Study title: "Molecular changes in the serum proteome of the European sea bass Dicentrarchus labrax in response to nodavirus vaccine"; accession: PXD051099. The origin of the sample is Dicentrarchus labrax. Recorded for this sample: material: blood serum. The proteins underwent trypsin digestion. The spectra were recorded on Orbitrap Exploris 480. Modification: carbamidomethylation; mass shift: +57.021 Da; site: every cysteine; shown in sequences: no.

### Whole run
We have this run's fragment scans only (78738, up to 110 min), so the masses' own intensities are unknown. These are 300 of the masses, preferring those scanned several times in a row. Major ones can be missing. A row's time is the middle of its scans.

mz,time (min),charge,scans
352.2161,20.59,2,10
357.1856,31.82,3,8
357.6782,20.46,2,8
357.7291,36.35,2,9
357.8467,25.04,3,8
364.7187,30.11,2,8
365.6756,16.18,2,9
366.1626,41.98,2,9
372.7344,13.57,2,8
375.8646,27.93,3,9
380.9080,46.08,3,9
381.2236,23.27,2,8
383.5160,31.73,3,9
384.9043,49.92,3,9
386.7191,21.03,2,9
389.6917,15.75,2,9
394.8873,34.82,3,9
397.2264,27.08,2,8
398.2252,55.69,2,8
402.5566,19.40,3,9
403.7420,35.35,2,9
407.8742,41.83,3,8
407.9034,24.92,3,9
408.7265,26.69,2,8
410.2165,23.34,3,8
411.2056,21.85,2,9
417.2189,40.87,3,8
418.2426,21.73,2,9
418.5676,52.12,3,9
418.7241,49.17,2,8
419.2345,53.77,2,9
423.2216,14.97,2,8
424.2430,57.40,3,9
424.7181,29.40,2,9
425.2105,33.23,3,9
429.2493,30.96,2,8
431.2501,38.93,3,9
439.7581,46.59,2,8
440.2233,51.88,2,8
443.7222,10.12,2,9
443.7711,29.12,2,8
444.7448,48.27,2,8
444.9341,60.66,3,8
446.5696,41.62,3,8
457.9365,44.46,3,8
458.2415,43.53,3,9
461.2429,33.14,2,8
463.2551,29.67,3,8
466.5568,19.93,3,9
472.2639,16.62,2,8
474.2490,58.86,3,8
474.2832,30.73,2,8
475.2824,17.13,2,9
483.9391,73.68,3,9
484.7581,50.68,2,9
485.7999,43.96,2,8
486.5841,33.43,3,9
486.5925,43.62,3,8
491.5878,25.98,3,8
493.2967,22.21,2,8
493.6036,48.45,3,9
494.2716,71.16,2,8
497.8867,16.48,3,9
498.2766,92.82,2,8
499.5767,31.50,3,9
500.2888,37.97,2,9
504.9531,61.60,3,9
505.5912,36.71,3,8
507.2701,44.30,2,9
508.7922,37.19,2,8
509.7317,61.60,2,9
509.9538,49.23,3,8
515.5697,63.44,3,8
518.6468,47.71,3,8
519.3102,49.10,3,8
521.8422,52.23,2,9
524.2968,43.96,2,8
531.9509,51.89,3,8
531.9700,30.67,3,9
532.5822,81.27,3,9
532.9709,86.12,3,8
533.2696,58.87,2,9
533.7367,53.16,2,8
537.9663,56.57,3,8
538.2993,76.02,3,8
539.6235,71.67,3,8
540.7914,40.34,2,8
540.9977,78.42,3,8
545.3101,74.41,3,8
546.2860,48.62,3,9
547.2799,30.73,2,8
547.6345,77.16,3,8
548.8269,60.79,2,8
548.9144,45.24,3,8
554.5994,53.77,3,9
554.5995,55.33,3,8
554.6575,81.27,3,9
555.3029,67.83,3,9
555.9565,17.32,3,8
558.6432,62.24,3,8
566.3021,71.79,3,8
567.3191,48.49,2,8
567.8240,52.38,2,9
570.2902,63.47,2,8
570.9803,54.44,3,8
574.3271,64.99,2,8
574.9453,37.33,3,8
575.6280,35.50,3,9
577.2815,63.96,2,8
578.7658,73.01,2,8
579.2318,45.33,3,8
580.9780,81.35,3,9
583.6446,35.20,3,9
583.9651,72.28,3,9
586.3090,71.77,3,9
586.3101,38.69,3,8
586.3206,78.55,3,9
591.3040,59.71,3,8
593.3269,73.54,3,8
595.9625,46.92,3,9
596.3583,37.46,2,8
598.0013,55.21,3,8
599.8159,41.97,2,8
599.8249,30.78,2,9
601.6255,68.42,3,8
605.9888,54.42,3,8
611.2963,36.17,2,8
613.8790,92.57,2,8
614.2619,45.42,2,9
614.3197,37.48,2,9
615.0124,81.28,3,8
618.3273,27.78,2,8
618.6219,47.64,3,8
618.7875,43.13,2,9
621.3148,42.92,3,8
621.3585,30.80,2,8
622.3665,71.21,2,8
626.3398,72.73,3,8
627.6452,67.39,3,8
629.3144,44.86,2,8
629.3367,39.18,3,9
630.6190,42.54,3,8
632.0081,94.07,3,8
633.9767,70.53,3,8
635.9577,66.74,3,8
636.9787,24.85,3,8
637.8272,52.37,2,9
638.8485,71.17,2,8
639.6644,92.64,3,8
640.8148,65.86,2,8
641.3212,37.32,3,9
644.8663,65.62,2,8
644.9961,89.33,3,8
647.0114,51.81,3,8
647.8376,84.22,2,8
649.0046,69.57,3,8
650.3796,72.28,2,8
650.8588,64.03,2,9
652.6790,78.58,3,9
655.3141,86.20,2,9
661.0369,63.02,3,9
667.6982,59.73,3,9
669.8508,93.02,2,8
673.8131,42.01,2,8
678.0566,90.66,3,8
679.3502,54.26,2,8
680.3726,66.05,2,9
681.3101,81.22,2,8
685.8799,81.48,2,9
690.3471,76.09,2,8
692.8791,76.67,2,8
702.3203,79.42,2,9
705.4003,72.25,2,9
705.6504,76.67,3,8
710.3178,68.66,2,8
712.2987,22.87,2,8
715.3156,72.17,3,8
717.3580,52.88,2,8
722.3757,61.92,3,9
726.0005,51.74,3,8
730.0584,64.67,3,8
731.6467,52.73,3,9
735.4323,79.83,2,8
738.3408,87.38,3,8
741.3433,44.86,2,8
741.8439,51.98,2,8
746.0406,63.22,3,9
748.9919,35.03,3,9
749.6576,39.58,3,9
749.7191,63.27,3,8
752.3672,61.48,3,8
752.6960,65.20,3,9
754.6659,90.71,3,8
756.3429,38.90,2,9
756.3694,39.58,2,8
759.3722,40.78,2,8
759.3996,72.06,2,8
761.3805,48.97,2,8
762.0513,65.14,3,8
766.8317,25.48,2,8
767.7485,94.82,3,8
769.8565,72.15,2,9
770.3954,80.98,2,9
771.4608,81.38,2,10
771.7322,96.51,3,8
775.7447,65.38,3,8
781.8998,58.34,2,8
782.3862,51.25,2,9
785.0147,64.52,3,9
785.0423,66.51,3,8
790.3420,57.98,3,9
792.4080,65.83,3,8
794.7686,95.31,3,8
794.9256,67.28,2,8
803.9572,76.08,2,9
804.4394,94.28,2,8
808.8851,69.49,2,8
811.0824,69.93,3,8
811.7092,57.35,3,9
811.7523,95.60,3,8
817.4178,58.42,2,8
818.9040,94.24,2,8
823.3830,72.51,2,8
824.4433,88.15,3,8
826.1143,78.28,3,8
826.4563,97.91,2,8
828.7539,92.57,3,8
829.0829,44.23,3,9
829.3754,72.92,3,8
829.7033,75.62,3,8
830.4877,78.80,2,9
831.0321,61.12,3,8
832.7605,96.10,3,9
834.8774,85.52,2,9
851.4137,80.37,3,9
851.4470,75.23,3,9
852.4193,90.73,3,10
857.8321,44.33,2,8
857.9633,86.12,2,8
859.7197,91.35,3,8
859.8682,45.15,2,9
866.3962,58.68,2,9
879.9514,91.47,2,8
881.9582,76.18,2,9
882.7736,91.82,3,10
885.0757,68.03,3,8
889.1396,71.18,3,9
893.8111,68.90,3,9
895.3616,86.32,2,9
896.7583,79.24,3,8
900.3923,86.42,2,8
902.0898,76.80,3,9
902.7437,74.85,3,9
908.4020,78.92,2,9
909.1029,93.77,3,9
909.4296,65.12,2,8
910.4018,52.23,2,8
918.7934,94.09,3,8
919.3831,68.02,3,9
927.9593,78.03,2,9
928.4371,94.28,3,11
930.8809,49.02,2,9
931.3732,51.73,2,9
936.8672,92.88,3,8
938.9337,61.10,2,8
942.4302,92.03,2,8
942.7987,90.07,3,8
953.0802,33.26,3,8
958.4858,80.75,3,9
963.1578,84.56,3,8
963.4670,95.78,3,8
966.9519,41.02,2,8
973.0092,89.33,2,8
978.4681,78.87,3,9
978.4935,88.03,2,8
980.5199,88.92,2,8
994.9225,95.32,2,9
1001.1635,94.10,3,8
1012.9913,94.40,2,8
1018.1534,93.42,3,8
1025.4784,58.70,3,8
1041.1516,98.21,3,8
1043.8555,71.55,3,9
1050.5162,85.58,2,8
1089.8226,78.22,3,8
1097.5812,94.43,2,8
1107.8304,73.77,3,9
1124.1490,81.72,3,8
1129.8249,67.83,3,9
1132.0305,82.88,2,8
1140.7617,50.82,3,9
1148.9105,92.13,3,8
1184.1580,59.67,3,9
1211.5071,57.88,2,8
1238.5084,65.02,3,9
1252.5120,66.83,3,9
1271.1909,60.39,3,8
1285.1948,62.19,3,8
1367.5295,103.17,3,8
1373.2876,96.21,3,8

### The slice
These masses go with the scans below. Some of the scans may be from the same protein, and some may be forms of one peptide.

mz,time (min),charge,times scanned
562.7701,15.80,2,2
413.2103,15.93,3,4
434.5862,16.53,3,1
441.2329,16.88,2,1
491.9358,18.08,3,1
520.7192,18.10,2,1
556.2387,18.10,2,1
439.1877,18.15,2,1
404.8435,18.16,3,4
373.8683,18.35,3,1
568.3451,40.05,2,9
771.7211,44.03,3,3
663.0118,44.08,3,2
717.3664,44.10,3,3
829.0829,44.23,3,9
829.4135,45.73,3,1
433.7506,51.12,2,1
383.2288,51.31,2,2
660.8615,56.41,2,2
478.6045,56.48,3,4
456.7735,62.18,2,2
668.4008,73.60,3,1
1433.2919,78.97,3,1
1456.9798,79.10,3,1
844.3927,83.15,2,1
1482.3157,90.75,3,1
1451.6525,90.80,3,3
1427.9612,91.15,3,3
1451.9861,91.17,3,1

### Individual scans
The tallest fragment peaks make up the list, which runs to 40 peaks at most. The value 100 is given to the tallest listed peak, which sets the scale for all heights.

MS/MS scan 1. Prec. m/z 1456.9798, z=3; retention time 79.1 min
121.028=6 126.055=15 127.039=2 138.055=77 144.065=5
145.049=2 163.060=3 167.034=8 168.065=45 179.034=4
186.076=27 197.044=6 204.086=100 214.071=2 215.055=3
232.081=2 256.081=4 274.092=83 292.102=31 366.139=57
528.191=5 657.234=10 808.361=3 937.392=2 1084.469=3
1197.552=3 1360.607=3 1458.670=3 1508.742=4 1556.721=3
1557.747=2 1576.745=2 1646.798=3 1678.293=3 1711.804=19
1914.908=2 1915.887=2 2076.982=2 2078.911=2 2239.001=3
Interpreted peaks: 808.361 y7, 937.392 y8, 1084.469 y9, 1197.552 y10, 1360.607 y11, 1556.721 y13, 138.055 HexNAc fragment, 144.065 HexNAc fragment, 168.065 HexNAc-2H2O, 186.076 HexNAc-H2O, 204.086 HexNAc, 366.139 HexHexNAc, 528.191 Hex2HexNAc, 1576.745 Y0^2, 1678.293 Y1^2
Leading candidate: VKAVYYNNTPIADM[+15.9949]PVYLFEGESWSSR plus an N-glycan near 1216 Da; its composition is open, 0.90
Source protein: Alpha-2-macroglobulin (LOC127362165, A0A8P4G730)

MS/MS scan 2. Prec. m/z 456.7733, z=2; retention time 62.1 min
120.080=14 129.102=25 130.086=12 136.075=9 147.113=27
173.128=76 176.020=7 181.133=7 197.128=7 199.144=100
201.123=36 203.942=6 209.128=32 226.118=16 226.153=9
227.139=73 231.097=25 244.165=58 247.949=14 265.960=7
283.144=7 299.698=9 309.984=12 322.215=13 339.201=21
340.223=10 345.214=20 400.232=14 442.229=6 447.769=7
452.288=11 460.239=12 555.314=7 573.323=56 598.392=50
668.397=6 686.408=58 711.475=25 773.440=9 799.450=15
Interpreted peaks: 147.113 y1, 244.165 y2, 345.214 y3, 460.239 y4, 573.323 y5, 686.408 y6, 773.440 y7, 227.139 b2, 340.223 b3, 129.102 y1-H2O, 130.086 y1-NH3, 226.153 y2-H2O, 442.229 y4-H2O, 555.314 y5-H2O, 668.397 y6-H2O, 209.128 b2-H2O, 322.215 b3-H2O, 199.144 a2, 447.769 precursor-H2O^2, 173.128 internal SI-CO, 201.123 internal SI
Leading candidate: [+26.0157]-LSIIDTPK, 0.85
Source protein: Alpha-2-macroglobulin (LOC127362165, A0A8P4G730)

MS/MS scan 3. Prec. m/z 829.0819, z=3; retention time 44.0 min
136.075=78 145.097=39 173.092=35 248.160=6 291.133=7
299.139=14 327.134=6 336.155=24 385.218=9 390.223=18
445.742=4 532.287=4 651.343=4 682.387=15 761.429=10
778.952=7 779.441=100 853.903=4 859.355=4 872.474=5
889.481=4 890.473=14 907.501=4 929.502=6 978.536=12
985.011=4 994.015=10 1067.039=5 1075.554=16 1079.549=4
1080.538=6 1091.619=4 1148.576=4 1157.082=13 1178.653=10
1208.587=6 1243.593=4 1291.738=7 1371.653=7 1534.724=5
Interpreted peaks: 248.160 y2, 385.218 y3, 682.387 y6, 779.441 y7, 390.223 y7^2, 907.501 y8, 978.536 y9, 1091.619 y10, 1178.653 y11, 1291.738 y12, 778.952 y14^2, 929.502 y17^2, 994.015 y18^2, 1075.554 y19^2, 1157.082 y20^2, 173.092 b2, 336.155 b3, 853.903 b15^2, 761.429 y7-H2O, 889.481 y8-H2O, 890.473 y8-NH3, 445.742 y8-NH3^2, 985.011 y18-H2O^2, 1067.039 y19-NH3^2, 145.097 a2, 299.139 internal YY-CO, 327.134 internal YY, 532.287 internal PPSLH, 136.075 Y immonium
Leading candidate: TAYYEDADHKLSLAQPPSLHTK, 0.99
Source protein: Alpha-2-macroglobulin (LOC127362165, A0A8P4G730)

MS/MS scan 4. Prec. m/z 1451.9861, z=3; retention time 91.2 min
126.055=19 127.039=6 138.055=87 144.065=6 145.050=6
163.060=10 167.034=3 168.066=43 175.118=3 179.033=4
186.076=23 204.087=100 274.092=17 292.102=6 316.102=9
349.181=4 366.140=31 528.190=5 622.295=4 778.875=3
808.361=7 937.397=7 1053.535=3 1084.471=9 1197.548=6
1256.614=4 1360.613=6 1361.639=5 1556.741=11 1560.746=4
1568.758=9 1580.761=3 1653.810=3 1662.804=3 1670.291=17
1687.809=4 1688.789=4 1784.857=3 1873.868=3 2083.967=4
Interpreted peaks: 175.118 y1, 349.181 y3, 622.295 y5, 808.361 y7, 937.397 y8, 1084.471 y9, 1197.548 y10, 1360.613 y11, 1556.741 y13, 778.875 y13^2, 1687.809 y14, 1873.868 y16, 2083.967 y18, 1053.535 b9, 1580.761 b14, 138.055 HexNAc fragment, 144.065 HexNAc fragment, 168.066 HexNAc-2H2O, 186.076 HexNAc-H2O, 204.087 HexNAc, 366.140 HexHexNAc, 528.190 Hex2HexNAc, 1568.758 Y0^2, 1670.291 Y1^2
Leading candidate: VKAVYYNNTPIADMPVYLFEGESWSSR, glycosylated (about 1216 Da of glycan, composition uncertain), taking the precursor as the M+1 isotope peak, 0.90
Source protein: Alpha-2-macroglobulin (LOC127362165, A0A8P4G730)

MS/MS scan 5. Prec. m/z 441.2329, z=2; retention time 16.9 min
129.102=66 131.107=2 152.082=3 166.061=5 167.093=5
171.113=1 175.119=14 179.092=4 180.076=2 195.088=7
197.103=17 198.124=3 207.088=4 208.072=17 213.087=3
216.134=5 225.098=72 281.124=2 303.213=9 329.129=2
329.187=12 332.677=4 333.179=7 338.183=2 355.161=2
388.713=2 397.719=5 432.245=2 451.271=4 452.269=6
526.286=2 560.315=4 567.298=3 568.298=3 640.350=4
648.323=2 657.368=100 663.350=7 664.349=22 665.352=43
Interpreted peaks: 175.119 y1, 303.213 y2, 560.315 y4, 657.368 y5, 329.187 y5^2, 397.719 y6^2, 225.098 b2, 388.713 y6-H2O^2, 207.088 b2-H2O, 281.124 b5-H2O^2, 197.103 a2, 355.161 internal PQE
Leading candidate: SHPQEKR, 0.98
Source protein: Alpha-2-macroglobulin (LOC127362165, A0A8P4G730)

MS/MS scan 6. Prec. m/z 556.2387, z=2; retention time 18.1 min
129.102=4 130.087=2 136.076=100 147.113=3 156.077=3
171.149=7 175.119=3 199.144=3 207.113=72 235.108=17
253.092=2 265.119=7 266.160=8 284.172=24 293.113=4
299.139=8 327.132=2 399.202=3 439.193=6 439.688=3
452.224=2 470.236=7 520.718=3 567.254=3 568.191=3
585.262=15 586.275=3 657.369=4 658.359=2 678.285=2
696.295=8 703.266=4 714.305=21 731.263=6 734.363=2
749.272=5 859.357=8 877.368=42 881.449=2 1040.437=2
Interpreted peaks: 147.113 y1, 284.172 y2, 399.202 y3, 470.236 y4, 585.262 y5, 714.305 y6, 877.368 y7, 439.193 y7^2, 1040.437 y8, 520.718 y8^2, 235.108 b2, 129.102 y1-H2O, 130.087 y1-NH3, 266.160 y2-H2O, 452.224 y4-H2O, 567.254 y5-H2O, 696.295 y6-H2O, 859.357 y7-H2O, 207.113 a2, 253.092 internal DH, 265.119 internal YE-CO, 293.113 internal YE, 299.139 internal YY-CO, 327.132 internal YY, 136.076 Y immonium
Leading candidate: AYYEDADHK, 0.99
Source protein: Alpha-2-macroglobulin (LOC127362165, A0A8P4G730)

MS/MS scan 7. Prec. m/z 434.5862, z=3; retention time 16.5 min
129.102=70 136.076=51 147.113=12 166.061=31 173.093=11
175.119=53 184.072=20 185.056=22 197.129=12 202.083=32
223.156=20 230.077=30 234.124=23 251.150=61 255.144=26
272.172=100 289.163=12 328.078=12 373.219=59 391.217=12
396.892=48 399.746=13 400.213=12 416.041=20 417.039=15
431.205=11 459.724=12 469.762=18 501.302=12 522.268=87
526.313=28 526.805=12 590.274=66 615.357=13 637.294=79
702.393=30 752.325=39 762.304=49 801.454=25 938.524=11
Interpreted peaks: 175.119 y1, 373.219 y3, 615.357 y5, 702.393 y6, 801.454 y7, 938.524 y8, 469.762 y8^2, 526.313 y9^2, 396.892 y10^3, 251.150 b2, 501.302 b4, 223.156 a2
Leading candidate: IHLHVSNKPTR, 0.98
Source protein: Alpha-2-macroglobulin (LOC127362165, A0A8P4G730)

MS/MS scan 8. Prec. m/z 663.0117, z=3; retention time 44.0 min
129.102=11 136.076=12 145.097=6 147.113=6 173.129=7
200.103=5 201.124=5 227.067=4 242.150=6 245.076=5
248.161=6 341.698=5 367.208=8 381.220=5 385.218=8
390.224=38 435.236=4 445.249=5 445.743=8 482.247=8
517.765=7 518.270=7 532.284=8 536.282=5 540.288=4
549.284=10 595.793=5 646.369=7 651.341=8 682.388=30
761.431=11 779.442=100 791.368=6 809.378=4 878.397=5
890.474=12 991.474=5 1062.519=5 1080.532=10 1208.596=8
Compared with scan 3, the neutral mass is about 498.21 Da lighter. Shared peaks include that scan's y2, y3, y6, y7 and y7^2.
Interpreted peaks: 147.113 y1, 248.161 y2, 385.218 y3, 682.388 y6, 341.698 y6^2, 779.442 y7, 390.224 y7^2, 646.369 y12^2, 245.076 b2, 809.378 b7, 1080.532 b10, 1208.596 b11, 129.102 y1-H2O, 367.208 y3-H2O, 761.431 y7-H2O, 381.220 y7-H2O^2, 890.474 y8-NH3, 445.249 y8-H2O^2, 445.743 y8-NH3^2, 227.067 b2-H2O, 791.368 b7-H2O, 878.397 b8-H2O, 1062.519 b10-H2O, 595.793 b11-H2O^2, 173.129 internal LS-CO, 200.103 internal AQ, 201.124 internal LS, 435.236 internal PSLH, 532.284 internal PPSLH, 536.282 internal PSLHT
Leading candidate: EDADHKLSLAQPPSLHTK, 0.99
Source protein: Alpha-2-macroglobulin (LOC127362165, A0A8P4G730)

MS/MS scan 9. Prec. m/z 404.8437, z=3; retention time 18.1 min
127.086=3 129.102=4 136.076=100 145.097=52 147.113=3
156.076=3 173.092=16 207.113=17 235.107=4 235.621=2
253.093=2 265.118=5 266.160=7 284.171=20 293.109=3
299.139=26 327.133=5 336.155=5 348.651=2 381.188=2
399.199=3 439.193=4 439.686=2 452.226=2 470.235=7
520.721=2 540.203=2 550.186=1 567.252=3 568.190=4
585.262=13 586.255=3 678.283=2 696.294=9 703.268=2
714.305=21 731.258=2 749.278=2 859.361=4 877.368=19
Relative to scan 6, this peptide measures about 101.05 Da heavier. Shared peaks include that scan's y2, y3, y4, y5, y6, y7, y7^2 and y8^2. Moved by the same mass: scan 6's b2 to 336.155 (b3 here).
Interpreted peaks: 147.113 y1, 284.171 y2, 399.199 y3, 470.235 y4, 235.621 y4^2, 585.262 y5, 714.305 y6, 877.368 y7, 439.193 y7^2, 520.721 y8^2, 173.092 b2, 336.155 b3, 129.102 y1-H2O, 266.160 y2-H2O, 381.188 y3-H2O, 452.226 y4-H2O, 567.252 y5-H2O, 696.294 y6-H2O, 348.651 y6-H2O^2, 859.361 y7-H2O, 145.097 a2, 207.113 internal AY-CO, 235.107 internal AY, 253.093 internal DH, 299.139 internal YY-CO, 327.133 internal YY, 136.076 Y immonium
Leading candidate: TAYYEDADHK, 0.99
Source protein: Alpha-2-macroglobulin (LOC127362165, A0A8P4G730)

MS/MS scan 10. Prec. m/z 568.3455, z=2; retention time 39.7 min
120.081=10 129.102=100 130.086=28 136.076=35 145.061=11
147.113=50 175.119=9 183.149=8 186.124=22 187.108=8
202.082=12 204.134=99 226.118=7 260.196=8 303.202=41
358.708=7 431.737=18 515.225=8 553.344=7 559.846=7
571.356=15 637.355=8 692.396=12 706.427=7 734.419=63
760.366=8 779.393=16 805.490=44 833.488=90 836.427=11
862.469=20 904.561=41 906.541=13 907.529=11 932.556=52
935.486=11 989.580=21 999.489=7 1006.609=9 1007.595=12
Interpreted peaks: 147.113 y1, 204.134 y2, 303.202 y3, 571.356 b5, 734.419 b6, 833.488 b7, 932.556 b8, 989.580 b9, 129.102 y1-H2O, 130.086 y1-NH3, 186.124 y2-H2O, 187.108 y2-NH3, 553.344 b5-H2O, 358.708 b6-H2O^2, 706.427 a6, 805.490 a7, 904.561 a8, 136.076 Y immonium
Leading candidate: RITISYVVGK, 0.99
Source protein: Alpha-2-macroglobulin (LOC127362165, A0A8P4G730)

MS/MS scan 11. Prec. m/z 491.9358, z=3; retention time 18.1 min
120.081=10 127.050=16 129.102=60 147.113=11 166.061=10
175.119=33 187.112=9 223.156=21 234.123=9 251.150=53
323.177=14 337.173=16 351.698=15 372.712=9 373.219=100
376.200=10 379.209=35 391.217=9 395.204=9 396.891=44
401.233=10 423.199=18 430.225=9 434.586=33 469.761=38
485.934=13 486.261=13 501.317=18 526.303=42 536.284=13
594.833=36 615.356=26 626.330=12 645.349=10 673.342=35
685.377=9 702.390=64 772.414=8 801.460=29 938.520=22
Compared with scan 7, this peptide measures about 172.05 Da heavier. The peaks in common include that scan's y3, y5, y6, y7, y8, y8^2, y9^2 and y10^3. Moved by the same mass: that scan's b2 to 423.199 (b4 here), b4 to 673.342 (b6 here).
Interpreted peaks: 175.119 y1, 373.219 y3, 187.112 y3^2, 501.317 y4, 615.356 y5, 702.390 y6, 351.698 y6^2, 801.460 y7, 401.233 y7^2, 938.520 y8, 469.761 y8^2, 526.303 y9^2, 594.833 y10^2, 396.891 y10^3, 434.586 y11^3, 423.199 b4, 536.284 b5, 673.342 b6, 337.173 b6^2, 772.414 b7, 430.225 b8^2, 395.204 a4, 645.349 a6, 485.934 precursor-H2O^3, 486.261 precursor-NH3^3, 223.156 internal IH-CO, 251.150 internal IH
Leading candidate: GDIHLHVSNKPTR, 0.99
Source protein: Alpha-2-macroglobulin (LOC127362165, A0A8P4G730)

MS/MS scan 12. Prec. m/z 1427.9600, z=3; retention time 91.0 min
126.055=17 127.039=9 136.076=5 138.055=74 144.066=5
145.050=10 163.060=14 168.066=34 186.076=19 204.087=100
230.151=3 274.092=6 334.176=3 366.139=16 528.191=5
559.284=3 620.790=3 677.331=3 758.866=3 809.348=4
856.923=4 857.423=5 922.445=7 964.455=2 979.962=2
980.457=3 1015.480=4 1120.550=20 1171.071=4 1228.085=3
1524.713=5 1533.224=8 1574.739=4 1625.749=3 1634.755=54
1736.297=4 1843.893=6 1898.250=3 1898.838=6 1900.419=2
Interpreted peaks: 964.455 y8, 620.790 y10^2, 677.331 y11^2, 758.866 y12^2, 856.923 y14^2, 1843.893 y15, 922.445 y15^2, 979.962 y16^2, 1015.480 y17^2, 1120.550 y19^2, 1171.071 y20^2, 1228.085 y21^2, 334.176 b3, 809.348 b7-NH3, 138.055 HexNAc fragment, 144.066 HexNAc fragment, 168.066 HexNAc-2H2O, 186.076 HexNAc-H2O, 204.087 HexNAc, 366.139 HexHexNAc, 528.191 Hex2HexNAc, 1533.224 Y0^2, 1634.755 Y1^2, 1736.297 Y2^2, 136.076 Y immonium, 857.423 y14^2 M+1, 980.457 y16^2 M+1
Leading candidate: AVYYNNTPIADMPVYLFEGESWSSRR with an N-glycan of about 1216 Da, composition not settled, 0.90
Source protein: Alpha-2-macroglobulin (LOC127362165, A0A8P4G730)

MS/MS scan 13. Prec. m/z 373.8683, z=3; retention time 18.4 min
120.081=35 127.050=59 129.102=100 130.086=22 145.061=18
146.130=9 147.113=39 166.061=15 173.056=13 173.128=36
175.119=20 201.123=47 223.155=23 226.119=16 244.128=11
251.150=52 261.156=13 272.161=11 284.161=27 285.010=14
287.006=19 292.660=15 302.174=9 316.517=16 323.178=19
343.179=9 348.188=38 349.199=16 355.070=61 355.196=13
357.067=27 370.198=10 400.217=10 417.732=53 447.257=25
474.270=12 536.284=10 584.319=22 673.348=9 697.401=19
Against scan 11, the neutral mass is about 354.20 Da lighter. Shared peaks include scan 11's b5 and b6. Moved by the same mass: that scan's y4 to 147.113 (y1 here), y5 to 261.156 (y2 here), y6 to 348.188 (y3 here), y7 to 447.257 (y4 here), y8 to 584.319 (y5 here).
Interpreted peaks: 147.113 y1, 261.156 y2, 348.188 y3, 447.257 y4, 584.319 y5, 292.660 y5^2, 697.401 y6, 349.199 y6^2, 417.732 y7^2, 474.270 y8^2, 316.517 y8^3, 173.056 b2, 536.284 b5, 673.348 b6, 129.102 y1-H2O, 130.086 y1-NH3, 244.128 y2-NH3, 145.061 a2
Leading candidate: GDIHLHVSNK, 0.99
Source protein: Alpha-2-macroglobulin (LOC127362165, A0A8P4G730)

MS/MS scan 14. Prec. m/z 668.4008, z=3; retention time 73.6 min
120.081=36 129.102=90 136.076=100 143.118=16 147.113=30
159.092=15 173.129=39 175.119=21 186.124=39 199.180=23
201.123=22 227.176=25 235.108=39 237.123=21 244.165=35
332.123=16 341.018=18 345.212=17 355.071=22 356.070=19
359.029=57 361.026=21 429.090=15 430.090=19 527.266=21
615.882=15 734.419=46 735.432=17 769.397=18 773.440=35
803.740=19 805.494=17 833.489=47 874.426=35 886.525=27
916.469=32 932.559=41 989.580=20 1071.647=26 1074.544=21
Against scan 10, the neutral mass is about 867.50 Da heavier. The peaks in common include scan 10's b6, b7, b8, b9 and y1. Moved by the same mass: that scan's y2 to 1071.647 (y10 here).
Interpreted peaks: 147.113 y1, 244.165 y2, 345.212 y3, 773.440 y7, 886.525 y8, 1071.647 y10, 186.124 b3^2, 734.419 b6, 833.489 b7, 932.559 b8, 989.580 b9, 615.882 b11^2, 129.102 y1-H2O, 805.494 a7, 173.129 internal IS-CO, 199.180 internal II-CO, 201.123 internal IS, 227.176 internal II, 136.076 Y immonium
Leading candidate: RITISYVVGKLSIIDTPK, 0.99
Source protein: Alpha-2-macroglobulin (LOC127362165, A0A8P4G730)

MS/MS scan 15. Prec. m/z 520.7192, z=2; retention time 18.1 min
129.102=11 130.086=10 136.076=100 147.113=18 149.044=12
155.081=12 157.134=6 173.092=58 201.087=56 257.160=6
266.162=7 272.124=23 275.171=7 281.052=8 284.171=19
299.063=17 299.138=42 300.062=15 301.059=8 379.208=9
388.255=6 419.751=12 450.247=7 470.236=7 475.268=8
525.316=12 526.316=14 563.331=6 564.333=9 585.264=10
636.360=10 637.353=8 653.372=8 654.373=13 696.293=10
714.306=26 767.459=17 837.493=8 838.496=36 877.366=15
Compared with scan 6, this peptide measures about 71.04 Da lighter. Shared peaks include that scan's y1, y2, y4, y5, y6 and y7.
Interpreted peaks: 147.113 y1, 284.171 y2, 470.236 y4, 585.264 y5, 714.306 y6, 877.366 y7, 129.102 y1-H2O, 130.086 y1-NH3, 266.162 y2-H2O, 696.293 y6-H2O, 299.138 a2, 136.076 Y immonium
Leading candidate: YYEDADHK, 0.99
Source protein: Alpha-2-macroglobulin (LOC127362165, A0A8P4G730)

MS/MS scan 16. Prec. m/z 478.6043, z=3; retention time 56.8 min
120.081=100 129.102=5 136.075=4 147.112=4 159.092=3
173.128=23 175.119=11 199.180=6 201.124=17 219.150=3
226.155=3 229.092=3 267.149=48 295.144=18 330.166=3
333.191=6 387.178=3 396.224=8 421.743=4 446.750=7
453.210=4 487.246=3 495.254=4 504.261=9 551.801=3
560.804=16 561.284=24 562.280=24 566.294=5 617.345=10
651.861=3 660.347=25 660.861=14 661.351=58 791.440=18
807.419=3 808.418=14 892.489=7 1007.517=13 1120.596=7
Interpreted peaks: 175.119 y1, 453.210 y3, 566.294 y4, 791.440 y6, 396.224 y6^2, 892.489 y7, 446.750 y7^2, 1007.517 y8, 504.261 y8^2, 1120.596 y9, 560.804 y9^2, 617.345 y10^2, 660.861 y11^2, 201.124 b2, 495.254 y8-H2O^2, 551.801 y9-H2O^2, 651.861 y11-H2O^2, 173.128 a2, 330.166 internal IDT, 136.075 Y immonium
Leading candidate: LSIIDTPKIYDR, 0.99
Source protein: Alpha-2-macroglobulin (LOC127362165, A0A8P4G730)

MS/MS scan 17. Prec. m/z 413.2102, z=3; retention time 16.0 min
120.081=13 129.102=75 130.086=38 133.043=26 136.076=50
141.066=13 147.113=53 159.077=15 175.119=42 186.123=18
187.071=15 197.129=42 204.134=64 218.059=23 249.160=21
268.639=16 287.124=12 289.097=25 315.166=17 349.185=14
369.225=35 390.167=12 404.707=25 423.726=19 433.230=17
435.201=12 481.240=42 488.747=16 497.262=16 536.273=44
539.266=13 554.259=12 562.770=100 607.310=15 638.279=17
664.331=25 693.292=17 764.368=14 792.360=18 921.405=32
Interpreted peaks: 147.113 y1, 204.134 y2, 423.726 y8^2, 481.240 y9^2, 562.770 y10^2, 129.102 y1-H2O, 130.086 y1-NH3, 186.123 y2-H2O, 315.166 y3-H2O, 554.259 y10-NH3^2, 249.160 a2, 435.201 internal YDR, 136.076 Y immonium
Leading candidate: IYDRGSNVEGK, 0.95
Source protein: Alpha-2-macroglobulin (LOC127362165, A0A8P4G730)
Likely also present: CGAPYEK/2 at m/z 412.68, with 218.059 b2, 289.097 b3, 536.273 y4, 607.310 y5, 664.331 y6

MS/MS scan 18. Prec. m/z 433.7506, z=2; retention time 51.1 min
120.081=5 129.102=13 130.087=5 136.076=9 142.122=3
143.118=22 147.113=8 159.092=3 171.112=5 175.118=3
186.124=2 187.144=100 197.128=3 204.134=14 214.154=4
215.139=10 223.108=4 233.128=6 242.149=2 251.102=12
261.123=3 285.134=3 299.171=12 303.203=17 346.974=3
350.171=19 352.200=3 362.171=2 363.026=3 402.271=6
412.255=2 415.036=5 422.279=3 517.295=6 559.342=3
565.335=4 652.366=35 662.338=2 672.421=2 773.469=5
Against scan 10, the neutral mass is about 269.19 Da lighter. Shared peaks include scan 10's y1, y2 and y3.
Interpreted peaks: 147.113 y1, 204.134 y2, 303.203 y3, 402.271 y4, 565.335 y5, 652.366 y6, 215.139 b2, 129.102 y1-H2O, 130.087 y1-NH3, 186.124 y2-H2O, 197.128 b2-H2O, 187.144 a2, 223.108 internal SY-CO, 251.102 internal SY, 350.171 internal SYV, 136.076 Y immonium
Leading candidate: TISYVVGK, 0.99
Source protein: Alpha-2-macroglobulin (LOC127362165, A0A8P4G730)

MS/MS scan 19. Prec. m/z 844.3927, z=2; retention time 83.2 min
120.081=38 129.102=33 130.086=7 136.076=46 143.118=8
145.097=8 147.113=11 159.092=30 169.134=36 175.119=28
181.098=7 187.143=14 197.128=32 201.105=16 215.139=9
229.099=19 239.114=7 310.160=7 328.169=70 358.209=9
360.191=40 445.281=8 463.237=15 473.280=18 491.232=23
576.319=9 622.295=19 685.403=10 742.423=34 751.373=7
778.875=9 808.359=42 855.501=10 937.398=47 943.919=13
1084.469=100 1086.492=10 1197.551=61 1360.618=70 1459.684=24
Interpreted peaks: 175.119 y1, 622.295 y5, 808.359 y7, 937.398 y8, 1084.469 y9, 1197.551 y10, 1360.618 y11, 1459.684 y12, 778.875 y13^2, 229.099 b2, 328.169 b3, 491.232 b4, 310.160 b3-H2O, 201.105 a2, 463.237 a4, 169.134 internal PV-CO, 197.128 internal PV, 360.191 internal PVY, 120.081 F immonium, 136.076 Y immonium, 159.092 W immonium
Leading candidate: MPVYLFEGESWSSR, 0.99
Source protein: Alpha-2-macroglobulin (LOC127362165, A0A8P4G730)

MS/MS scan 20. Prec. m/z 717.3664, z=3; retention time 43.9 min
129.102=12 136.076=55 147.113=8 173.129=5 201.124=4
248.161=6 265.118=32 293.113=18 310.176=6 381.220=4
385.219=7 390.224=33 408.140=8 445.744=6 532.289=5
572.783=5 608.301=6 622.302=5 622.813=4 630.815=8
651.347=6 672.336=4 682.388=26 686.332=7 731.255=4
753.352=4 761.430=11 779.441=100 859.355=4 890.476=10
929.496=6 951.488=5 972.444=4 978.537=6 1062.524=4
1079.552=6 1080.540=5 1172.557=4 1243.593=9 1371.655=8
Compared with scan 8, this peptide measures about 163.06 Da heavier. The peaks in common include that scan's y1, y2, y3, y6, y7 and y7^2. Shifted by that mass: scan 8's b2 to 408.140 (b3 here), b7 to 972.444 (b8 here), b10 to 1243.593 (b11 here), b11 to 1371.655 (b12 here).
Interpreted peaks: 147.113 y1, 248.161 y2, 385.219 y3, 682.388 y6, 779.441 y7, 390.224 y7^2, 978.537 y9, 929.496 y17^2, 293.113 b2, 408.140 b3, 859.355 b7, 972.444 b8, 1172.557 b10, 1243.593 b11, 622.302 b11^2, 1371.655 b12, 686.332 b12^2, 129.102 y1-H2O, 761.430 y7-H2O, 381.220 y7-H2O^2, 890.476 y8-NH3, 445.744 y8-NH3^2, 265.118 a2, 173.129 internal LS-CO, 201.124 internal LS, 532.289 internal PPSLH, 136.076 Y immonium
Leading candidate: YEDADHKLSLAQPPSLHTK, 0.99
Source protein: Alpha-2-macroglobulin (LOC127362165, A0A8P4G730)

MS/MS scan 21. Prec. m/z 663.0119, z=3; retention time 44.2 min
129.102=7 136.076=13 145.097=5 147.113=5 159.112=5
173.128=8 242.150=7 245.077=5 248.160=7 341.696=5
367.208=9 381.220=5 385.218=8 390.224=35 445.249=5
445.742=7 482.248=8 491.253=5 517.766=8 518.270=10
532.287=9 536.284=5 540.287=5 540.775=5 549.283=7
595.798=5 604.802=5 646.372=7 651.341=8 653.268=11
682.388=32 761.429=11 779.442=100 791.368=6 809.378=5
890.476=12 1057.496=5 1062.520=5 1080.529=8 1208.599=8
Same precursor as scan 8 and at about the same time. Recurring here: scan 8's y1, y2, y3, y6, y6^2, y7, y7^2 and y12^2.
Interpreted peaks: 147.113 y1, 248.160 y2, 385.218 y3, 682.388 y6, 341.696 y6^2, 779.442 y7, 390.224 y7^2, 646.372 y12^2, 245.077 b2, 809.378 b7, 1080.529 b10, 540.775 b10^2, 1208.599 b11, 604.802 b11^2, 129.102 y1-H2O, 367.208 y3-H2O, 761.429 y7-H2O, 381.220 y7-H2O^2, 890.476 y8-NH3, 445.249 y8-H2O^2, 445.742 y8-NH3^2, 791.368 b7-H2O, 1062.520 b10-H2O, 595.798 b11-H2O^2, 532.287 internal PPSLH, 536.284 internal PSLHT
Leading candidate: EDADHKLSLAQPPSLHTK, 0.99
Source protein: Alpha-2-macroglobulin (LOC127362165, A0A8P4G730)

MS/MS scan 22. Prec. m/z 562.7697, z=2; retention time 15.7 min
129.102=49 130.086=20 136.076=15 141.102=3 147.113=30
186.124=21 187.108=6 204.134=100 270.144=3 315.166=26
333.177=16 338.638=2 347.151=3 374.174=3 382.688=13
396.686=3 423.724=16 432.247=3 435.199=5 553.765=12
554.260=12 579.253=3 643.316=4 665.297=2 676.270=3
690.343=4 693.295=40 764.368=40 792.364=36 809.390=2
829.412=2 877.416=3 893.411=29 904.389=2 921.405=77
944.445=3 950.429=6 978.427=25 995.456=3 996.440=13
Against scan 17, the neutral mass is about 113.08 Da lighter. Recurring here: scan 17's y1, y2 and y8^2.
Interpreted peaks: 147.113 y1, 204.134 y2, 333.177 y3, 432.247 y4, 690.343 y7, 423.724 y8^2, 435.199 b3, 579.253 b5, 693.295 b6, 347.151 b6^2, 792.364 b7, 396.686 b7^2, 921.405 b8, 978.427 b9, 129.102 y1-H2O, 130.086 y1-NH3, 186.124 y2-H2O, 187.108 y2-NH3, 315.166 y3-H2O, 829.412 y8-NH3, 944.445 y9-NH3, 676.270 b6-NH3, 338.638 b6-NH3^2, 665.297 a6, 764.368 a7, 893.411 a8, 950.429 a9, 553.765 precursor-H2O^2, 554.260 precursor-NH3^2, 136.076 Y immonium
Leading candidate: YDRGSNVEGK, 0.99
Source protein: Alpha-2-macroglobulin (LOC127362165, A0A8P4G730)

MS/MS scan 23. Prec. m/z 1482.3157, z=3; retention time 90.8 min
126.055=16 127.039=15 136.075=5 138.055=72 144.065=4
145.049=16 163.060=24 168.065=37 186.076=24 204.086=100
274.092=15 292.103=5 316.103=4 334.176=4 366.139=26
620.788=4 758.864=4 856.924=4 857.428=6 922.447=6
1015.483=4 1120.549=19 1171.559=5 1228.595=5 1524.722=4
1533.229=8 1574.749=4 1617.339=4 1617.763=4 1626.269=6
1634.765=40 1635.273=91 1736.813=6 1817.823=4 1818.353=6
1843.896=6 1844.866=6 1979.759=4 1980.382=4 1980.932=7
Interpreted peaks: 620.788 y10^2, 758.864 y12^2, 856.924 y14^2, 1843.896 y15, 922.447 y15^2, 1015.483 y17^2, 1120.549 y19^2, 334.176 b3, 138.055 HexNAc fragment, 144.065 HexNAc fragment, 168.065 HexNAc-2H2O, 186.076 HexNAc-H2O, 204.086 HexNAc, 366.139 HexHexNAc, 1533.229 Y0^2, 1634.765 Y1^2, 136.075 Y immonium, 857.428 y14^2 M+1, 1635.273 Y1^2 M+1
Leading candidate: AVYYNNTPIADMPVYLFEGESWSSRR with an N-glycan of about 1378 Da, composition not settled, taking the precursor as the M+1 isotope peak, 0.90
Source protein: Alpha-2-macroglobulin (LOC127362165, A0A8P4G730)

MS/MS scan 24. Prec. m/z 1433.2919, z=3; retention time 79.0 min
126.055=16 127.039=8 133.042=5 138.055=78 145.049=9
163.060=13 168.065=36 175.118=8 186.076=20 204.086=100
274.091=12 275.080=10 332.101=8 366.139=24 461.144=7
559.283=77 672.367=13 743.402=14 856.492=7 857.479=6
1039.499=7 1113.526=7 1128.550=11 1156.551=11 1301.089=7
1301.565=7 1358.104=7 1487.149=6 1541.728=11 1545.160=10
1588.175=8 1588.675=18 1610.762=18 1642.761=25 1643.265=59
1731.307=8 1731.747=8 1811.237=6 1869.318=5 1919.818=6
Interpreted peaks: -
Leading candidate: no peptide assigned

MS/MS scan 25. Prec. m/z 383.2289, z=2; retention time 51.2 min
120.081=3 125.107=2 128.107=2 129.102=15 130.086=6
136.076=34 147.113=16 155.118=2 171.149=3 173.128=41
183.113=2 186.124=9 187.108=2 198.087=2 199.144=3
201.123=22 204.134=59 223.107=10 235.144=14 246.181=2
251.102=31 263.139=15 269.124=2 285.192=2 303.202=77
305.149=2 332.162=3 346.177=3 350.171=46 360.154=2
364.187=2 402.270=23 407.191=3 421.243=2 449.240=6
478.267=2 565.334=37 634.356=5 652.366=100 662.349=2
Against scan 18, this peptide measures about 101.04 Da lighter. Shared peaks include that scan's y1, y2, y3, y4, y5 and y6.
Interpreted peaks: 147.113 y1, 204.134 y2, 303.202 y3, 402.270 y4, 565.334 y5, 652.366 y6, 201.123 b2, 364.187 b3, 129.102 y1-H2O, 130.086 y1-NH3, 186.124 y2-H2O, 187.108 y2-NH3, 285.192 y3-H2O, 634.356 y6-H2O, 183.113 b2-H2O, 346.177 b3-H2O, 173.128 a2, 171.149 internal VV-CO, 199.144 internal VV, 223.107 internal SY-CO, 235.144 internal YV-CO, 251.102 internal SY, 263.139 internal YV, 332.162 internal SYV-H2O, 350.171 internal SYV, 449.240 internal SYVV, 136.076 Y immonium
Leading candidate: ISYVVGK, 0.99
Source protein: Alpha-2-macroglobulin (LOC127362165, A0A8P4G730)

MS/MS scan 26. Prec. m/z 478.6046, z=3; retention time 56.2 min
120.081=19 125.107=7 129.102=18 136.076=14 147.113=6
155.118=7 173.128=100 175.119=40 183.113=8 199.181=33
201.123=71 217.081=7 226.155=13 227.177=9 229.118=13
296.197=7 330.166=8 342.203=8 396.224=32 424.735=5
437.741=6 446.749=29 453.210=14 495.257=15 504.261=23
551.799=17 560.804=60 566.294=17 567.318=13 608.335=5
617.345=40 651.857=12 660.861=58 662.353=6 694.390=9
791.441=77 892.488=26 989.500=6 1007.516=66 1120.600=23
Same precursor as scan 16. Recurring here: that scan's y7, y7^2, y8, y8^2, y9, y9^2, y10^2 and y11^2.
Interpreted peaks: 175.119 y1, 453.210 y3, 566.294 y4, 694.390 y5, 791.441 y6, 396.224 y6^2, 892.488 y7, 446.749 y7^2, 1007.516 y8, 504.261 y8^2, 1120.600 y9, 560.804 y9^2, 617.345 y10^2, 660.861 y11^2, 201.123 b2, 437.741 y7-H2O^2, 989.500 y8-H2O, 495.257 y8-H2O^2, 551.799 y9-H2O^2, 608.335 y10-H2O^2, 651.857 y11-H2O^2, 183.113 b2-H2O, 296.197 b3-H2O, 173.128 a2, 199.181 internal II-CO, 217.081 internal DT, 226.155 internal PK, 227.177 internal II, 229.118 internal ID, 330.166 internal IDT, 342.203 internal IID, 136.076 Y immonium
Leading candidate: LSIIDTPKIYDR, 0.99
Source protein: Alpha-2-macroglobulin (LOC127362165, A0A8P4G730)

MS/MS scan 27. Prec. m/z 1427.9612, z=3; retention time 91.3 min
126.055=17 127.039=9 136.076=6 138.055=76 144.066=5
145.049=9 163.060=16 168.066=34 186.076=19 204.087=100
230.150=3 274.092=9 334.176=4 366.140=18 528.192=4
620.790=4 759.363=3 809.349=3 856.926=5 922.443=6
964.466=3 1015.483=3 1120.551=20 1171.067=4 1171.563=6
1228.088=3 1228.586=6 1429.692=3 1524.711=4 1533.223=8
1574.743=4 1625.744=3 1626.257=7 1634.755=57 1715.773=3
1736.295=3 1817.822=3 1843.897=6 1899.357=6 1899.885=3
Interpreted peaks: 964.466 y8, 620.790 y10^2, 856.926 y14^2, 1843.897 y15, 922.443 y15^2, 1015.483 y17^2, 1120.551 y19^2, 1171.067 y20^2, 1228.088 y21^2, 334.176 b3, 809.349 b7-NH3, 138.055 HexNAc fragment, 144.066 HexNAc fragment, 168.066 HexNAc-2H2O, 186.076 HexNAc-H2O, 204.087 HexNAc, 366.140 HexHexNAc, 528.192 Hex2HexNAc, 1533.223 Y0^2, 1634.755 Y1^2, 1736.295 Y2^2, 136.076 Y immonium, 1171.563 y20^2 M+1, 1228.586 y21^2 M+1
Leading candidate: AVYYNNTPIADMPVYLFEGESWSSRR with an N-glycan of about 1216 Da, composition not settled, 0.90
Source protein: Alpha-2-macroglobulin (LOC127362165, A0A8P4G730)

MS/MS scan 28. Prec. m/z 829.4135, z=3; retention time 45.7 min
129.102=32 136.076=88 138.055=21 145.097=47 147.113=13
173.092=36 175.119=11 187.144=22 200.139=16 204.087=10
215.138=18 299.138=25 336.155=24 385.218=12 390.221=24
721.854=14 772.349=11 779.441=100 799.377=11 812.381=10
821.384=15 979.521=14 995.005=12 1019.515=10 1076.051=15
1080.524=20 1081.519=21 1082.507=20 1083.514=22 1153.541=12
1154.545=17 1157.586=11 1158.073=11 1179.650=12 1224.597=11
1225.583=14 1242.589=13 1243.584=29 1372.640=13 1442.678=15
Against scan 3, the neutral mass is about 0.99 Da heavier. Recurring here: scan 3's b2, b3, y3, y7 and y7^2. Moved by the same mass, divided by the ion's charge: scan 3's y9 to 979.521, y11 to 1179.650, y19^2 to 1076.051, y20^2 to 1157.586.
Interpreted peaks: 147.113 y1, 385.218 y3, 779.441 y7, 390.221 y7^2, 979.521 y9, 1179.650 y11, 1076.051 y19^2, 1157.586 y20^2, 173.092 b2, 336.155 b3, 129.102 y1-H2O, 145.097 a2, 136.076 Y immonium
Leading candidate: TAYYEDADHKLSLAQ[+0.9840]PPSLHTK, 0.90
Source protein: Alpha-2-macroglobulin (LOC127362165, A0A8P4G730)

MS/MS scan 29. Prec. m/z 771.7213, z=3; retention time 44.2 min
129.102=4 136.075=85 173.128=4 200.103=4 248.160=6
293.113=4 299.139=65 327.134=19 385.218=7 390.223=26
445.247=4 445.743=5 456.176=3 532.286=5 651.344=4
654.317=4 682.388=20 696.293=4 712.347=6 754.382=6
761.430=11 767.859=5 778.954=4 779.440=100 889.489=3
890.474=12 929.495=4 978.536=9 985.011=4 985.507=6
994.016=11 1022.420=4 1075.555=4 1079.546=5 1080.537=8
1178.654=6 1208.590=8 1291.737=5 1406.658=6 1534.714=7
Compared with scan 20, this peptide measures about 163.06 Da heavier. The peaks in common include that scan's y2, y3, y6, y7, y7^2, y9 and y17^2. Moved by the same mass, divided by the ion's charge: that scan's b2 to 456.176 (b3 here), b7 to 1022.420 (b8 here), b11 to 1406.658 (b12 here), b12 to 1534.714 (b13 here), b12^2 to 767.859 (b13^2 here).
Interpreted peaks: 248.160 y2, 385.218 y3, 682.388 y6, 779.440 y7, 390.223 y7^2, 978.536 y9, 1178.654 y11, 1291.737 y12, 778.954 y14^2, 929.495 y17^2, 994.016 y18^2, 1075.555 y19^2, 327.134 b2, 456.176 b3, 1022.420 b8, 1406.658 b12, 1534.714 b13, 767.859 b13^2, 129.102 y1-H2O, 761.430 y7-H2O, 889.489 y8-H2O, 890.474 y8-NH3, 445.247 y8-H2O^2, 445.743 y8-NH3^2, 985.011 y18-H2O^2, 985.507 y18-NH3^2, 299.139 a2, 200.103 internal AQ, 293.113 internal YE, 532.286 internal PPSLH, 136.075 Y immonium
Leading candidate: YYEDADHKLSLAQPPSLHTK, 0.99
Source protein: Alpha-2-macroglobulin (LOC127362165, A0A8P4G730)

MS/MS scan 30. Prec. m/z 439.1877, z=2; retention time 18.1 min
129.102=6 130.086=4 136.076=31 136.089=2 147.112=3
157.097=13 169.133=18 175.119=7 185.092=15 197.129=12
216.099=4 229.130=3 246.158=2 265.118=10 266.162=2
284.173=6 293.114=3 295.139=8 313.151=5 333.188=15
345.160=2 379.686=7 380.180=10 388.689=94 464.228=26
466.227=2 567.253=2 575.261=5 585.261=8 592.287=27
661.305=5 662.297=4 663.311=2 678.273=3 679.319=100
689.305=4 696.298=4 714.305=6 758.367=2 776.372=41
Against scan 15, the neutral mass is about 163.06 Da lighter. The peaks in common include that scan's y1, y2, y5 and y6.
Interpreted peaks: 147.112 y1, 284.173 y2, 585.261 y5, 714.305 y6, 293.114 b2, 129.102 y1-H2O, 130.086 y1-NH3, 266.162 y2-H2O, 567.253 y5-H2O, 696.298 y6-H2O, 265.118 a2, 136.076 Y immonium
Leading candidate: YEDADHK, 0.70
Source protein: Alpha-2-macroglobulin (LOC127362165, A0A8P4G730), if the peptide is right

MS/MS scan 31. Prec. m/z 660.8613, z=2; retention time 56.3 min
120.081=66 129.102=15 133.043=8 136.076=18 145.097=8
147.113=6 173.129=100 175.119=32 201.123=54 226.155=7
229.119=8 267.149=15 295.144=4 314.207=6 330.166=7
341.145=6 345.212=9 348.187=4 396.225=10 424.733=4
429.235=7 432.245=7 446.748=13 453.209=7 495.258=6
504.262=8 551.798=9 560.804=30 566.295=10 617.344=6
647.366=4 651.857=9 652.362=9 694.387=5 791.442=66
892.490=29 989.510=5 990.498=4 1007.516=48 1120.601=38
Relative to scan 16, this peptide measures about 113.08 Da lighter. The peaks in common include that scan's y6^2, y7, y7^2, y8, y8^2, y9, y9^2 and y10^2.
Interpreted peaks: 175.119 y1, 453.209 y3, 566.295 y4, 694.387 y5, 791.442 y6, 396.225 y6^2, 892.490 y7, 446.748 y7^2, 1007.516 y8, 504.262 y8^2, 1120.601 y9, 560.804 y9^2, 617.344 y10^2, 201.123 b2, 314.207 b3, 429.235 b4, 989.510 y8-H2O, 990.498 y8-NH3, 495.258 y8-H2O^2, 551.798 y9-H2O^2, 173.129 a2, 651.857 precursor-H2O^2, 226.155 internal PK, 229.119 internal ID, 330.166 internal IDT, 136.076 Y immonium, 652.362 precursor-H2O^2 M+1
Leading candidate: SIIDTPKIYDR, 0.99
Source protein: Alpha-2-macroglobulin (LOC127362165, A0A8P4G730)

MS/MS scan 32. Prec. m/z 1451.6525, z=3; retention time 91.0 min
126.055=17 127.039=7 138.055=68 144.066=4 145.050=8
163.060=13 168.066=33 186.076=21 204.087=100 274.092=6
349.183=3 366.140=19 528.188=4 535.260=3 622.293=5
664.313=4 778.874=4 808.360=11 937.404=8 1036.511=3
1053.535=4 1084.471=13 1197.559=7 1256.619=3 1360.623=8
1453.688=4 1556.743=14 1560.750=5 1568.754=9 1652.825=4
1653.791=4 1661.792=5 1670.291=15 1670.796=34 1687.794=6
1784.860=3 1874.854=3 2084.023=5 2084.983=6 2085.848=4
Interpreted peaks: 349.183 y3, 535.260 y4, 622.293 y5, 808.360 y7, 937.404 y8, 1084.471 y9, 1197.559 y10, 1360.623 y11, 1556.743 y13, 778.874 y13^2, 1687.794 y14, 1053.535 b9, 1036.511 b9-NH3, 138.055 HexNAc fragment, 144.066 HexNAc fragment, 168.066 HexNAc-2H2O, 186.076 HexNAc-H2O, 204.087 HexNAc, 366.140 HexHexNAc, 528.188 Hex2HexNAc, 1568.754 Y0^2, 1670.291 Y1^2, 1670.796 Y1^2 M+1
Leading candidate: VKAVYYNNTPIADMPVYLFEGESWSSR carrying about 1216 Da of N-glycan of unsettled composition, 0.90
Source protein: Alpha-2-macroglobulin (LOC127362165, A0A8P4G730)

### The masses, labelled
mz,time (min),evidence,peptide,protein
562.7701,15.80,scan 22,YDRGSNVEGK,Alpha-2-macroglobulin (A0A8P4G730)
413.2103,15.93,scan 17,IYDRGSNVEGK,Alpha-2-macroglobulin (A0A8P4G730)
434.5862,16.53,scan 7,IHLHVSNKPTR,Alpha-2-macroglobulin (A0A8P4G730)
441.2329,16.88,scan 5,SHPQEKR,Alpha-2-macroglobulin (A0A8P4G730)
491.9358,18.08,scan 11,GDIHLHVSNKPTR,Alpha-2-macroglobulin (A0A8P4G730)
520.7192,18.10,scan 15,YYEDADHK,Alpha-2-macroglobulin (A0A8P4G730)
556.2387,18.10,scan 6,AYYEDADHK,Alpha-2-macroglobulin (A0A8P4G730)
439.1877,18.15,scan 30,YEDADHK (uncertain),"Alpha-2-macroglobulin (A0A8P4G730), if the peptide is right"
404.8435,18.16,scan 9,TAYYEDADHK,Alpha-2-macroglobulin (A0A8P4G730)
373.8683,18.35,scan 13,GDIHLHVSNK,Alpha-2-macroglobulin (A0A8P4G730)
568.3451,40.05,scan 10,RITISYVVGK,Alpha-2-macroglobulin (A0A8P4G730)
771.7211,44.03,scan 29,YYEDADHKLSLAQPPSLHTK,Alpha-2-macroglobulin (A0A8P4G730)
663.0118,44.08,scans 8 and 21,EDADHKLSLAQPPSLHTK,Alpha-2-macroglobulin (A0A8P4G730)
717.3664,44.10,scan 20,YEDADHKLSLAQPPSLHTK,Alpha-2-macroglobulin (A0A8P4G730)
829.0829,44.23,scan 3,TAYYEDADHKLSLAQPPSLHTK,Alpha-2-macroglobulin (A0A8P4G730)
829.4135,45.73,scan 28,TAYYEDADHKLSLAQ[+0.9840]PPSLHTK,Alpha-2-macroglobulin (A0A8P4G730)
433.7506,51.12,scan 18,TISYVVGK,Alpha-2-macroglobulin (A0A8P4G730)
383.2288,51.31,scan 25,ISYVVGK,Alpha-2-macroglobulin (A0A8P4G730)
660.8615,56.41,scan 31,SIIDTPKIYDR,Alpha-2-macroglobulin (A0A8P4G730)
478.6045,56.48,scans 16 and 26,LSIIDTPKIYDR,Alpha-2-macroglobulin (A0A8P4G730)
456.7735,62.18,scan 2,[+26.0157]-LSIIDTPK,Alpha-2-macroglobulin (A0A8P4G730)
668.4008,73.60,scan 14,RITISYVVGKLSIIDTPK,Alpha-2-macroglobulin (A0A8P4G730)
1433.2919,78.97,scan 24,unlabelled,-
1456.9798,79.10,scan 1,VKAVYYNNTPIADM[+15.9949]PVYLFEGESWSSR carrying about 1216 Da of N-glycan of unsettled composition,Alpha-2-macroglobulin (A0A8P4G730)
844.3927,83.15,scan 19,MPVYLFEGESWSSR,Alpha-2-macroglobulin (A0A8P4G730)
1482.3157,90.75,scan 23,"AVYYNNTPIADMPVYLFEGESWSSRR, glycosylated (about 1378 Da of glycan, composition uncertain), taking the precursor as the M+1 isotope peak",Alpha-2-macroglobulin (A0A8P4G730)
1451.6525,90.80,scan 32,"VKAVYYNNTPIADMPVYLFEGESWSSR with an N-glycan of about 1216 Da, composition not settled",Alpha-2-macroglobulin (A0A8P4G730)
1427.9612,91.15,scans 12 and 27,"AVYYNNTPIADMPVYLFEGESWSSRR with an N-glycan of about 1216 Da, composition not settled",Alpha-2-macroglobulin (A0A8P4G730)
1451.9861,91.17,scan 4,"VKAVYYNNTPIADMPVYLFEGESWSSR with an N-glycan of about 1216 Da, composition not settled, taking the precursor as the M+1 isotope peak",Alpha-2-macroglobulin (A0A8P4G730)

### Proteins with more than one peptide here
- Scans 1, 2, 3, 4, 5, 6, 7, 8, 9, 10, 11, 12, 13, 14, 15, 16, 17, 18, 19, 20, 21, 22, 23, 25, 26, 27, 28, 29, 31 and 32: 23 peptides of Alpha-2-macroglobulin (LOC127362165, A0A8P4G730). These scans cover residues 342-404, 427-439 and 446-467 of its 1460 residues. Scan 30 may belong here too.